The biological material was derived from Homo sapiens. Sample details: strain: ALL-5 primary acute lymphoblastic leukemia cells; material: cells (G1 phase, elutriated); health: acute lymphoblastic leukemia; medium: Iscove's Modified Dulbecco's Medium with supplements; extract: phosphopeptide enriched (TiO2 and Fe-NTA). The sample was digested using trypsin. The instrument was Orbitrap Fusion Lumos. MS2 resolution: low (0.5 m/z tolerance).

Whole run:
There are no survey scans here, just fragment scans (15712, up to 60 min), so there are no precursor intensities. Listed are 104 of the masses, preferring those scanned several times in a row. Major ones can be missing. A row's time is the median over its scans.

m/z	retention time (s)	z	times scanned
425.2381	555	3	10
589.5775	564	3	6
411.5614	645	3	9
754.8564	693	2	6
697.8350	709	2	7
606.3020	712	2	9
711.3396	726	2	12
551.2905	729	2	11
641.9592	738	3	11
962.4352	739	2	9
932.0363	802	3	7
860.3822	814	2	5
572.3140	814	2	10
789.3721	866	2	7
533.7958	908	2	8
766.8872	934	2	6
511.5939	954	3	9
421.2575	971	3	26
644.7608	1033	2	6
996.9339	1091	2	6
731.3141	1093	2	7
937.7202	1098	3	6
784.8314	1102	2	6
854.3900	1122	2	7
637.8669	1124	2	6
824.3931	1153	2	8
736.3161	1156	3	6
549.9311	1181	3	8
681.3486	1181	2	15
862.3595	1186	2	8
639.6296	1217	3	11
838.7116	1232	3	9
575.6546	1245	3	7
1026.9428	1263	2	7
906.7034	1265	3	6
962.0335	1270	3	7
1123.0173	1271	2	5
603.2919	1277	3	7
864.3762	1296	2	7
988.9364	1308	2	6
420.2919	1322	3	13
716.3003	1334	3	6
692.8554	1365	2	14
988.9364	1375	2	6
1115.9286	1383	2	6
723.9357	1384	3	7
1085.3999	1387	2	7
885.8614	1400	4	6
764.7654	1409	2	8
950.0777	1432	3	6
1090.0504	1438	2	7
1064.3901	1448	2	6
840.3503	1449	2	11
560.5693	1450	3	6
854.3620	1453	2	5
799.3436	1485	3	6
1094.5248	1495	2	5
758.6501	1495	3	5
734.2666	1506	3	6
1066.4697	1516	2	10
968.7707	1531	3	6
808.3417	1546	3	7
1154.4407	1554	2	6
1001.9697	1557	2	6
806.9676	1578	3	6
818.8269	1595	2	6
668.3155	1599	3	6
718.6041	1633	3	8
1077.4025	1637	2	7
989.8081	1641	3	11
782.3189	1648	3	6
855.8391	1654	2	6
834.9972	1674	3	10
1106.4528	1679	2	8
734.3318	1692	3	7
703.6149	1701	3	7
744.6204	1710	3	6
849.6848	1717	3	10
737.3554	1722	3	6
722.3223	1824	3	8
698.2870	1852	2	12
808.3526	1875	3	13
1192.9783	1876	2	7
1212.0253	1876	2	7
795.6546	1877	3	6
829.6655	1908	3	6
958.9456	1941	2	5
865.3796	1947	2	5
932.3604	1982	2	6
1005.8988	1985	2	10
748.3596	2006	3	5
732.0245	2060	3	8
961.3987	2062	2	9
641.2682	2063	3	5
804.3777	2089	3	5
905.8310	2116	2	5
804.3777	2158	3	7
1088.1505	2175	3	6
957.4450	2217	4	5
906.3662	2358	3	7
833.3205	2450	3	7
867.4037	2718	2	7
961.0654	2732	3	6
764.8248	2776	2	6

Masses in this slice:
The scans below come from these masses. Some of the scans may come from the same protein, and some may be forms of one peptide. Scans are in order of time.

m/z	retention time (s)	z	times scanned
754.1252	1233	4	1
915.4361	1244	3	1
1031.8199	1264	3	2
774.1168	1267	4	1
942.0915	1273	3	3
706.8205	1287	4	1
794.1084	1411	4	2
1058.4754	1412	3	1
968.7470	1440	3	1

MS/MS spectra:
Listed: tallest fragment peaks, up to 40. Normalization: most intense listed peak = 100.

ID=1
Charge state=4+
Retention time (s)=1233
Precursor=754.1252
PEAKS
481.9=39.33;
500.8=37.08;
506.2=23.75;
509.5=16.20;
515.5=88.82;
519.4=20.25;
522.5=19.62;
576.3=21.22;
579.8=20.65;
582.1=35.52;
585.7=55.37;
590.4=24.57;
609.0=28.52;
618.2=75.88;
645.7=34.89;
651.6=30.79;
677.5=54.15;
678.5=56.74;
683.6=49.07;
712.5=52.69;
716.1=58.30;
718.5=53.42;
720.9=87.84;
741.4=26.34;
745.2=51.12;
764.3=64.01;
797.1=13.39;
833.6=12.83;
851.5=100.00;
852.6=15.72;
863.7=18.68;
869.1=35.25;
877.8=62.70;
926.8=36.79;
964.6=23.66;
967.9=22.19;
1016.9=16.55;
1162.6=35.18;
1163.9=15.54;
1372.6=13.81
Fragment matches: {"519.4": "y4", "590.4": "y5 +A", "677.5": "y6 +S", "764.3": "y7 +S", "851.5": "y8 +S", "964.6": "y9 +I", "1162.6": "y11 +PT", "582.1": "y11++", "1372.6": "y13 +PL", "522.5": "b7++", "926.8": "b14++", "877.8": "b14-H3PO4++", "585.7": "b14-H3PO4+++", "1016.9": "b16-H2O++", "1163.9": "b20-H3PO4++", "852.6": "y8 iso1"}
Suggested sequence: [+229.1629]-LREQGTES[+79.9663]RSSTPLPTISSSAENTR - speculative; else [+229.1629]-LREQGTESRS[+79.9663]STPLPTISSSAENTR - speculative; else [+229.1629]-LREQGTESRSST[+79.9663]PLPTISSSAENTR - speculative; else [+229.1629]-LREQGTESRSS[+79.9663]TPLPTISSSAENTR - speculative
Positional isomers that this scan does not fully resolve.
Protein: Lamina-associated polypeptide 2, isoforms beta/gamma (TMPO, P42167)

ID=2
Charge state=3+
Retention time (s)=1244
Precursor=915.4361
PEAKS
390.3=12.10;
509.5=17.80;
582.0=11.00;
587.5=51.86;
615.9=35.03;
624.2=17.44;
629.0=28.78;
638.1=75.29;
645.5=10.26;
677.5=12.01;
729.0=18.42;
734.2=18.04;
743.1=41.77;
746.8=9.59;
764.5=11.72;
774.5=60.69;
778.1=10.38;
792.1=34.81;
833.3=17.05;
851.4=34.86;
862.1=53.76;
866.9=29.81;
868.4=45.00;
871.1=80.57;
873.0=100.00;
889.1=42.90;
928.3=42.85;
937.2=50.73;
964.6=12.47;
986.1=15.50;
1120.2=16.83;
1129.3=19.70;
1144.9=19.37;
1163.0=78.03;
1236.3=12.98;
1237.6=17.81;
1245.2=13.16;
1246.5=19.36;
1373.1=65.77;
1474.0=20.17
Fragment matches: {"390.3": "y3 +NTR", "677.5": "y6 +SAE", "764.5": "y7 +S", "851.4": "y8 +S", "964.6": "y9 +I", "1163.0": "y11 +PT", "582.0": "y11++", "1373.1": "y13 +PL", "1474.0": "y14 +T", "629.0": "y17+++ +RSS[+79.9663]", "645.5": "b4", "774.5": "b5 +E", "509.5": "b7++ +SR", "792.1": "b12++", "937.2": "y18-H3PO4++", "587.5": "b9-H3PO4++", "638.1": "b10-H3PO4++", "743.1": "b12-H3PO4++", "1129.3": "b20-H3PO4++", "746.8": "a5 or y7-H2O"}
Suggested sequence: [+229.1629]-EQGTESRSS[+79.9663]TPLPTISSSAENTR - tentative; else [+229.1629]-EQGTESRS[+79.9663]STPLPTISSSAENTR - speculative; else [+229.1629]-EQGTESRSST[+79.9663]PLPTISSSAENTR - speculative; else [+229.1629]-EQGTES[+79.9663]RSSTPLPTISSSAENTR - speculative
Positional isomers that this scan does not fully resolve.
Protein: Lamina-associated polypeptide 2, isoforms beta/gamma (TMPO, P42167)

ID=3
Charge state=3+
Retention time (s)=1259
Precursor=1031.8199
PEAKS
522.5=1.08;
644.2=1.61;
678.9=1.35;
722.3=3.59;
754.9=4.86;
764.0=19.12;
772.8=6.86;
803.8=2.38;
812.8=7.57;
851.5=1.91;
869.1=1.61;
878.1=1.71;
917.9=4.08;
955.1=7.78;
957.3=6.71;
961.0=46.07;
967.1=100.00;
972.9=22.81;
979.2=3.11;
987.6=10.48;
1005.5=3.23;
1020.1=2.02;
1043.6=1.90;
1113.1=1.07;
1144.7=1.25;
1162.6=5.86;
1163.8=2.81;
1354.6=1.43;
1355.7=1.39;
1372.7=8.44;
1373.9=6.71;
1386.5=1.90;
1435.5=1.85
Fragment matches: {"1162.6": "y11", "1372.7": "y13 +PL", "1043.6": "b7", "1163.8": "y11 iso1"}
Suggested sequence: [+229.1629]-LREQGTESRS[+79.9663]ST[+79.9663]PLPTISSSAENTR - speculative; else [+229.1629]-LREQGTESRSS[+79.9663]T[+79.9663]PLPTISSSAENTR - speculative; else [+229.1629]-LREQGTES[+79.9663]RSST[+79.9663]PLPTISSSAENTR - speculative; else [+229.1629]-LREQGTES[+79.9663]RS[+79.9663]STPLPTISSSAENTR - speculative
Positional isomers that this scan does not fully resolve.
Protein: Lamina-associated polypeptide 2, isoforms beta/gamma (TMPO, P42167), if the peptide is right

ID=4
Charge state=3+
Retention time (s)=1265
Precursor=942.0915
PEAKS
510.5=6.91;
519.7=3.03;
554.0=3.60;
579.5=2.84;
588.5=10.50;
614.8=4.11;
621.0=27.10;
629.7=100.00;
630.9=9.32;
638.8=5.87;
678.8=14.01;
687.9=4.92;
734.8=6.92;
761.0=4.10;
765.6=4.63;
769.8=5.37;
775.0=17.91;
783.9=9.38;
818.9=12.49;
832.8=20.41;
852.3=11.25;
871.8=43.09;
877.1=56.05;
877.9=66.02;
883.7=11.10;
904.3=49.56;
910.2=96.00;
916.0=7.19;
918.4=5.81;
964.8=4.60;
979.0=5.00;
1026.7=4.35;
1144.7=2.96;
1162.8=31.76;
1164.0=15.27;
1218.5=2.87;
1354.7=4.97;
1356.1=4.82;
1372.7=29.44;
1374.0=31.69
Fragment matches: {"1162.8": "y11", "1372.7": "y13 +PL", "904.3": "y16++ +S[+79.9663]ST[+79.9663]"}
Suggested sequence: [+229.1629]-EQGTESRS[+79.9663]ST[+79.9663]PLPTISSSAENTR - speculative; else [+229.1629]-EQGTES[+79.9663]RSST[+79.9663]PLPTISSSAENTR - speculative; else [+229.1629]-EQGTESRSS[+79.9663]T[+79.9663]PLPTISSSAENTR - speculative; else [+229.1629]-EQGTES[+79.9663]RS[+79.9663]STPLPTISSSAENTR - speculative
Positional isomers that this scan does not fully resolve.
Protein: Lamina-associated polypeptide 2, isoforms beta/gamma (TMPO, P42167), if the peptide is right

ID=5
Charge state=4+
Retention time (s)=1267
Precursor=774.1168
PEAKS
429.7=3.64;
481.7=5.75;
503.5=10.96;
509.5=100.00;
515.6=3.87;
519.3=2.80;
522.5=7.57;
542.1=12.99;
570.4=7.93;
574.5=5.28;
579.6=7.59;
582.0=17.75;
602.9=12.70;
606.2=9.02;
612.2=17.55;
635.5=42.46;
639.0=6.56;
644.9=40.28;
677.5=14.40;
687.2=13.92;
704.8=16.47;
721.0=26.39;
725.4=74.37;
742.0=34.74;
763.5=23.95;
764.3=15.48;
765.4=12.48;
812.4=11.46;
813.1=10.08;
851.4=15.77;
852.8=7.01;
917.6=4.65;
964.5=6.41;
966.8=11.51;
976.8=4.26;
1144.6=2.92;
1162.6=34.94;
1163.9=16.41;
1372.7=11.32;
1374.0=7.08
Fragment matches: {"519.3": "y4", "764.3": "y7 +SSA", "851.4": "y8 +S", "964.5": "y9 +I", "1162.6": "y11 +PT", "582.0": "y11++", "1372.7": "y13 +PL", "687.2": "y13++", "522.5": "b7++", "966.8": "b14++", "644.9": "b14+++", "1144.6": "y11-H2O", "542.1": "b12-H3PO4+++", "917.6": "b14-H3PO4++", "612.2": "b14-H3PO4+++", "812.4": "b12-H3PO4++ or y15-NH3++"}
Suggested sequence: [+229.1629]-LREQGTESRS[+79.9663]ST[+79.9663]PLPTISSSAENTR - speculative; else [+229.1629]-LREQGTES[+79.9663]RSST[+79.9663]PLPTISSSAENTR - speculative; else [+229.1629]-LREQGTESRSS[+79.9663]T[+79.9663]PLPTISSSAENTR - speculative; else [+229.1629]-LREQGTES[+79.9663]RS[+79.9663]STPLPTISSSAENTR - speculative
Positional isomers that this scan does not fully resolve.
Protein: Lamina-associated polypeptide 2, isoforms beta/gamma (TMPO, P42167), if the peptide is right

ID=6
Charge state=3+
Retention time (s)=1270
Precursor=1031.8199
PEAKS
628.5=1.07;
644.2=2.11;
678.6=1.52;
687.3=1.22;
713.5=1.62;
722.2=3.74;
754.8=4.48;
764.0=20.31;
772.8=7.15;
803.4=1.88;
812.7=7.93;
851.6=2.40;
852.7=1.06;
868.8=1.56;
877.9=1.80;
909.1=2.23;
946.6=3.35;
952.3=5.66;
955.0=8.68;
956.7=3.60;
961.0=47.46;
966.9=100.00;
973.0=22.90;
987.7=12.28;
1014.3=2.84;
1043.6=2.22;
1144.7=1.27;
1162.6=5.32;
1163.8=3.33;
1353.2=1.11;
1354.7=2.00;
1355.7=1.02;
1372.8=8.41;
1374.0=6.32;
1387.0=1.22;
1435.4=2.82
Fragment matches: {"851.6": "y8", "1162.6": "y11 +PTI", "1372.8": "y13 +PL", "628.5": "b3 +[+229.1629]-LRE", "1043.6": "b7", "966.9": "b14++", "946.6": "y9-H2O", "852.7": "y8 iso1", "1163.8": "y11 iso1"}
Suggested sequence: [+229.1629]-LREQGTESRS[+79.9663]ST[+79.9663]PLPTISSSAENTR - speculative; else [+229.1629]-LREQGTES[+79.9663]RSST[+79.9663]PLPTISSSAENTR - speculative; else [+229.1629]-LREQGTESRSS[+79.9663]T[+79.9663]PLPTISSSAENTR - speculative; else [+229.1629]-LREQGTES[+79.9663]RS[+79.9663]STPLPTISSSAENTR - speculative
Positional isomers that this scan does not fully resolve.
Protein: Lamina-associated polypeptide 2, isoforms beta/gamma (TMPO, P42167), if the peptide is right

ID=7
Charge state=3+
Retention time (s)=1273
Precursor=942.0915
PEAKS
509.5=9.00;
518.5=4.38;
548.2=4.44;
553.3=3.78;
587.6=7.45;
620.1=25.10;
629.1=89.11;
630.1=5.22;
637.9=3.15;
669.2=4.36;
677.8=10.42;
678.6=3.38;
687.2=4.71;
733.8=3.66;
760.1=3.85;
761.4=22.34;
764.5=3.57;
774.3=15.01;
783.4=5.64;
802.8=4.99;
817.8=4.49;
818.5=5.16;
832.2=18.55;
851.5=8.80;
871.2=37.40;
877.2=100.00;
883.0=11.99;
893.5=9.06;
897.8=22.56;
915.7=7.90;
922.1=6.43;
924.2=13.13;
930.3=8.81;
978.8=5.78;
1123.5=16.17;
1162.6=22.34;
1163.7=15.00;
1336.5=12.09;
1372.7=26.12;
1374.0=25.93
Fragment matches: {"764.5": "y7", "851.5": "y8 +S", "1162.6": "y11 +PTI", "1372.7": "y13 +PL", "687.2": "y13++", "629.1": "y17+++", "761.4": "y20+++ +TES[+79.9663]", "774.3": "b5", "832.2": "b12++", "893.5": "y17-H3PO4++", "924.2": "b6-NH3", "587.6": "b9-H3PO4++", "871.2": "b13-H2O++", "922.1": "b14-H2O++", "677.8": "b10-H3PO4++ or y13-H2O++", "1163.7": "y11 iso1"}
Suggested sequence: [+229.1629]-EQGTES[+79.9663]RSST[+79.9663]PLPTISSSAENTR - speculative; else [+229.1629]-EQGTESRS[+79.9663]ST[+79.9663]PLPTISSSAENTR - speculative; else [+229.1629]-EQGTESRSS[+79.9663]T[+79.9663]PLPTISSSAENTR - speculative; else [+229.1629]-EQGTES[+79.9663]RS[+79.9663]STPLPTISSSAENTR - speculative
Positional isomers that this scan does not fully resolve.
Protein: Lamina-associated polypeptide 2, isoforms beta/gamma (TMPO, P42167), if the peptide is right

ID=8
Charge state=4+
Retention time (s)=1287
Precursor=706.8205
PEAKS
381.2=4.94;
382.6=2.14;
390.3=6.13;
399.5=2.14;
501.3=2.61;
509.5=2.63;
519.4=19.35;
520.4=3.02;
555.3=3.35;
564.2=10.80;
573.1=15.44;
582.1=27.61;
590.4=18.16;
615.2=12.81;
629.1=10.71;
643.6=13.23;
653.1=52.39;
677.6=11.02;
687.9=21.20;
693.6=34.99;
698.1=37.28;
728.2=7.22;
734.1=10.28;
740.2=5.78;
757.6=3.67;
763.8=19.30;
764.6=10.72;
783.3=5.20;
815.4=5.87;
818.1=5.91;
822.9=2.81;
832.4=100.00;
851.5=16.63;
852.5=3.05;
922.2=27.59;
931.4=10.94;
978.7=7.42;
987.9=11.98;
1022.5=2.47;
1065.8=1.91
Fragment matches: {"390.3": "y3 +NTR", "519.4": "y4 +E", "590.4": "y5 +A", "851.5": "y8 +SSS", "582.1": "y11++ +PTI", "509.5": "b7++", "931.4": "b14++", "987.9": "b15++ +I", "501.3": "y4-H2O", "573.1": "y11-H2O++", "922.2": "b14-H2O++", "978.7": "b15-H2O++", "520.4": "y4 iso1", "852.5": "y8 iso1"}
Suggested sequence: [+229.1629]-EQGTESRSS[+79.9663]T[+79.9663]PLPTISSSAENTR - speculative; else [+229.1629]-EQGTESRS[+79.9663]ST[+79.9663]PLPTISSSAENTR - speculative; else [+229.1629]-EQGTESRS[+79.9663]S[+79.9663]TPLPTISSSAENTR - speculative; else [+229.1629]-EQGTES[+79.9663]RSST[+79.9663]PLPTISSSAENTR - speculative
Positional isomers that this scan does not fully resolve.
Protein: Lamina-associated polypeptide 2, isoforms beta/gamma (TMPO, P42167), if the peptide is right

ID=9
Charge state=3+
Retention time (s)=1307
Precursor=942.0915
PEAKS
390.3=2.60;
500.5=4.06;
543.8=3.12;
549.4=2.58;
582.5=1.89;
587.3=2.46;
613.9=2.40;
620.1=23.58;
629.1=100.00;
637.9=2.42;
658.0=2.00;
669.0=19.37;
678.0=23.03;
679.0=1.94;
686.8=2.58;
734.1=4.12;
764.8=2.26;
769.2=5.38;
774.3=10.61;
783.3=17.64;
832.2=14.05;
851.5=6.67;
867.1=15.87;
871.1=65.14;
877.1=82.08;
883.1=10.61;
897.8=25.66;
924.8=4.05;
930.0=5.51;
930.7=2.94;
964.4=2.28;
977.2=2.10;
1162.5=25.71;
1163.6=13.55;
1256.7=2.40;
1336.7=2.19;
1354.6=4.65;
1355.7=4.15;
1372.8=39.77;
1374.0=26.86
Fragment matches: {"390.3": "y3 +NTR", "851.5": "y8", "964.4": "y9 +I", "1162.5": "y11 +PT", "1372.8": "y13 +PL", "686.8": "y13++", "629.1": "y17+++", "774.3": "b5", "549.4": "b7++ +S[+79.9663]R", "832.2": "b12++", "977.2": "y18-H3PO4++", "500.5": "b7-H3PO4++", "543.8": "b8-H3PO4++", "587.3": "b9-H3PO4++", "783.3": "b12-H3PO4++", "678.0": "b10-H3PO4++ or y13-H2O++", "1163.6": "y11 iso1"}
Suggested sequence: [+229.1629]-EQGTES[+79.9663]RSST[+79.9663]PLPTISSSAENTR - tentative; else [+229.1629]-EQGTESRS[+79.9663]ST[+79.9663]PLPTISSSAENTR - speculative; else [+229.1629]-EQGTES[+79.9663]RS[+79.9663]STPLPTISSSAENTR - speculative; else [+229.1629]-EQGTES[+79.9663]RSS[+79.9663]TPLPTISSSAENTR - speculative
Positional isomers that this scan does not fully resolve.
Protein: Lamina-associated polypeptide 2, isoforms beta/gamma (TMPO, P42167)

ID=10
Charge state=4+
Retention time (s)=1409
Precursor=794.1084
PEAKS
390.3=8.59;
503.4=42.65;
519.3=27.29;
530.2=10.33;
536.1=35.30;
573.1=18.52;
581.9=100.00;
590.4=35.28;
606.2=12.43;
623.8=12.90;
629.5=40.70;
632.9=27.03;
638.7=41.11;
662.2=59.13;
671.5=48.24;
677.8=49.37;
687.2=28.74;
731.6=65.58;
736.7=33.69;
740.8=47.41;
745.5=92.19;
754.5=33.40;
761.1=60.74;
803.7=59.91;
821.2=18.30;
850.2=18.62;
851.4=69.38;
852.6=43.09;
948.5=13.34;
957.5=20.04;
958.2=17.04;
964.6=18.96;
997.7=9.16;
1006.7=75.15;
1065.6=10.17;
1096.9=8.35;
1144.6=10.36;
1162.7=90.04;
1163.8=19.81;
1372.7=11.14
Fragment matches: {"390.3": "y3 +NTR", "519.3": "y4 +E", "590.4": "y5 +A", "851.4": "y8 +SSS", "964.6": "y9 +I", "1065.6": "y10 +T", "1162.7": "y11 +P", "581.9": "y11++", "638.7": "y12++ +L", "1372.7": "y13 +P", "687.2": "y13++", "821.2": "y15++ +ST[+79.9663]", "606.2": "b8++", "1006.7": "b14++", "1144.6": "y11-H2O", "957.5": "b14-H3PO4++", "997.7": "b14-H2O++", "671.5": "b14+++ or b15-H3PO4+++", "852.6": "y8 iso1", "1163.8": "y11 iso1"}
Suggested sequence: [+229.1629]-LREQGTES[+79.9663]RS[+79.9663]ST[+79.9663]PLPTISSSAENTR - speculative; else [+229.1629]-LREQGTES[+79.9663]RSS[+79.9663]T[+79.9663]PLPTISSSAENTR - speculative; else [+229.1629]-LREQGTESRS[+79.9663]S[+79.9663]T[+79.9663]PLPTISSSAENTR - speculative; else [+229.1629]-LREQGT[+79.9663]ESRS[+79.9663]ST[+79.9663]PLPTISSSAENTR - speculative
Positional isomers that this scan does not fully resolve.
Protein: Lamina-associated polypeptide 2, isoforms beta/gamma (TMPO, P42167), if the peptide is right

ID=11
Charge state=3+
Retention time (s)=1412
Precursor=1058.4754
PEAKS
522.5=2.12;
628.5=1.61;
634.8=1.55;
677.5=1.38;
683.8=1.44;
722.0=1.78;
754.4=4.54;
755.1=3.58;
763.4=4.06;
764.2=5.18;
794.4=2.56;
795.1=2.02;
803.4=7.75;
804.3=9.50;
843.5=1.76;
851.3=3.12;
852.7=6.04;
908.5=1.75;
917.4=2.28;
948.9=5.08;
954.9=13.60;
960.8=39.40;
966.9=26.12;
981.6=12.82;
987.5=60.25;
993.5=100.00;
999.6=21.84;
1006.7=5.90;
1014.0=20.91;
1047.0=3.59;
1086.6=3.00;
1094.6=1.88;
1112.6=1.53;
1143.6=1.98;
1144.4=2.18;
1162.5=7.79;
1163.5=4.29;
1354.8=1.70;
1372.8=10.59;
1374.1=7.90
Fragment matches: {"764.2": "y7", "851.3": "y8 +S", "1162.5": "y11 +PTI", "1372.8": "y13 +PL", "522.5": "b7++", "804.3": "b18+++", "966.9": "b23+++", "755.1": "y20-H3PO4+++", "1112.6": "b8-H3PO4", "852.7": "b12-H3PO4++", "960.8": "b23-H2O+++", "1163.5": "y11 iso1"}
Suggested sequence: [+229.1629]-LREQGTES[+79.9663]RS[+79.9663]ST[+79.9663]PLPTISSSAENTR - speculative; else [+229.1629]-LREQGTES[+79.9663]RSS[+79.9663]T[+79.9663]PLPTISSSAENTR - speculative; else [+229.1629]-LREQGT[+79.9663]ESRS[+79.9663]ST[+79.9663]PLPTISSSAENTR - speculative; else [+229.1629]-LREQGT[+79.9663]ESRSS[+79.9663]T[+79.9663]PLPTISSSAENTR - speculative
Positional isomers that this scan does not fully resolve.
Protein: Lamina-associated polypeptide 2, isoforms beta/gamma (TMPO, P42167), if the peptide is right

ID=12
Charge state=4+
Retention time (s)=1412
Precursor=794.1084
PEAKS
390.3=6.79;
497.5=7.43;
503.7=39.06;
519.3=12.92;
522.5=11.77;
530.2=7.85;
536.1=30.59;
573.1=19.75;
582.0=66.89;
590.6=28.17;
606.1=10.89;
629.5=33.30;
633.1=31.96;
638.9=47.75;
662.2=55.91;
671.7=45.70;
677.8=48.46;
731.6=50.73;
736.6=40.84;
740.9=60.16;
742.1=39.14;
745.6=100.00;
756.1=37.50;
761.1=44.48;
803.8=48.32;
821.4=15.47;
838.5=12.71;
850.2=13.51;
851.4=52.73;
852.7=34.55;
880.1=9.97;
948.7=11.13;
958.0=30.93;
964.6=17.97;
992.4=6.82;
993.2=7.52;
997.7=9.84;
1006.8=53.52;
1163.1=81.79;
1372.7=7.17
Fragment matches: {"390.3": "y3 +NTR", "519.3": "y4 +E", "590.6": "y5 +A", "851.4": "y8 +SSS", "964.6": "y9 +I", "582.0": "y11++ +PT", "1372.7": "y13 +PL", "522.5": "b7++", "606.1": "b8++ +S[+79.9663]", "1006.8": "b14++", "671.7": "b14+++", "852.7": "b12-H3PO4++", "997.7": "b14-H2O++", "880.1": "b21-H2O+++"}
Suggested sequence: [+229.1629]-LREQGTES[+79.9663]RS[+79.9663]ST[+79.9663]PLPTISSSAENTR - speculative; else [+229.1629]-LREQGTES[+79.9663]RSS[+79.9663]T[+79.9663]PLPTISSSAENTR - speculative; else [+229.1629]-LREQGTESRS[+79.9663]S[+79.9663]T[+79.9663]PLPTISSSAENTR - speculative; else [+229.1629]-LREQGT[+79.9663]ES[+79.9663]RSST[+79.9663]PLPTISSSAENTR - speculative
Positional isomers that this scan does not fully resolve.
Protein: Lamina-associated polypeptide 2, isoforms beta/gamma (TMPO, P42167), if the peptide is right

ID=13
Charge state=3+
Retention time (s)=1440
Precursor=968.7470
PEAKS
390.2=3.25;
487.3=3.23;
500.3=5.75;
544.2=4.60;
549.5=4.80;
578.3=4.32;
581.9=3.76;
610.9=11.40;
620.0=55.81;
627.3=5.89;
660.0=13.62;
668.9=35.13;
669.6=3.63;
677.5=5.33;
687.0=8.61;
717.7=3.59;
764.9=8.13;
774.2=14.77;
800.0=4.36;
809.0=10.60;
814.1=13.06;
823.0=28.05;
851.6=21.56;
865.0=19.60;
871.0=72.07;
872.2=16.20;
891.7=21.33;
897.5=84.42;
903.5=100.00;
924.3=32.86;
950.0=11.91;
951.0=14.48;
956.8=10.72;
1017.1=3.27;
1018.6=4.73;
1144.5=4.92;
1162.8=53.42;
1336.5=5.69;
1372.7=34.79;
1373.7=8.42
Fragment matches: {"390.2": "y3 +NTR", "677.5": "y6 +SAE", "851.6": "y8 +SS", "1162.8": "y11 +PTI", "581.9": "y11++", "1372.7": "y13 +PL", "687.0": "y13++", "487.3": "b2 +[+229.1629]-EQ", "549.5": "b7++", "1017.1": "y18-H3PO4++", "500.3": "b7-H3PO4++", "717.7": "b10-H3PO4++", "823.0": "b12-H3PO4++", "1018.6": "b15-H2O++", "1373.7": "y13 iso1"}
Suggested sequence: [+229.1629]-EQGTES[+79.9663]RS[+79.9663]ST[+79.9663]PLPTISSSAENTR - speculative; else [+229.1629]-EQGTES[+79.9663]RSS[+79.9663]T[+79.9663]PLPTISSSAENTR - speculative; else [+229.1629]-EQGT[+79.9663]ESRS[+79.9663]ST[+79.9663]PLPTISSSAENTR - speculative; else [+229.1629]-EQGTES[+79.9663]RS[+79.9663]S[+79.9663]TPLPTISSSAENTR - speculative
Positional isomers that this scan does not fully resolve.
Protein: Lamina-associated polypeptide 2, isoforms beta/gamma (TMPO, P42167), if the peptide is right

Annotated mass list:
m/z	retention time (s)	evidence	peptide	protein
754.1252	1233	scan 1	[+229.1629]-LREQGTES[+79.9663]RSSTPLPTISSSAENTR (site uncertain)	TMPO
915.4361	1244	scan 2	[+229.1629]-EQGTESRSS[+79.9663]TPLPTISSSAENTR (site uncertain)	TMPO
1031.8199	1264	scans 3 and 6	[+229.1629]-LREQGTESRS[+79.9663]ST[+79.9663]PLPTISSSAENTR (only a guess)	TMPO, if the peptide is right
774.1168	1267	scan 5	[+229.1629]-LREQGTESRS[+79.9663]ST[+79.9663]PLPTISSSAENTR (only a guess)	TMPO, if the peptide is right
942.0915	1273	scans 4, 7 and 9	[+229.1629]-EQGTES[+79.9663]RSST[+79.9663]PLPTISSSAENTR (site uncertain)	TMPO
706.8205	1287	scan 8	[+229.1629]-EQGTESRSS[+79.9663]T[+79.9663]PLPTISSSAENTR (only a guess)	TMPO, if the peptide is right
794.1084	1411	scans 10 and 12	[+229.1629]-LREQGTES[+79.9663]RS[+79.9663]ST[+79.9663]PLPTISSSAENTR (only a guess)	TMPO, if the peptide is right
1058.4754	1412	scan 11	[+229.1629]-LREQGTES[+79.9663]RS[+79.9663]ST[+79.9663]PLPTISSSAENTR (only a guess)	TMPO, if the peptide is right
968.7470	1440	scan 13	[+229.1629]-EQGTES[+79.9663]RS[+79.9663]ST[+79.9663]PLPTISSSAENTR (only a guess)	TMPO, if the peptide is right

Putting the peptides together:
- Scans 1, 2 and 9: 2 peptides of Lamina-associated polypeptide 2, isoforms beta/gamma (TMPO, P42167). These scans cover residues 149-173 of its 454 residues. Scans 3, 4, 5, 6, 7, 8, 10, 11, 12 and 13 may belong here too.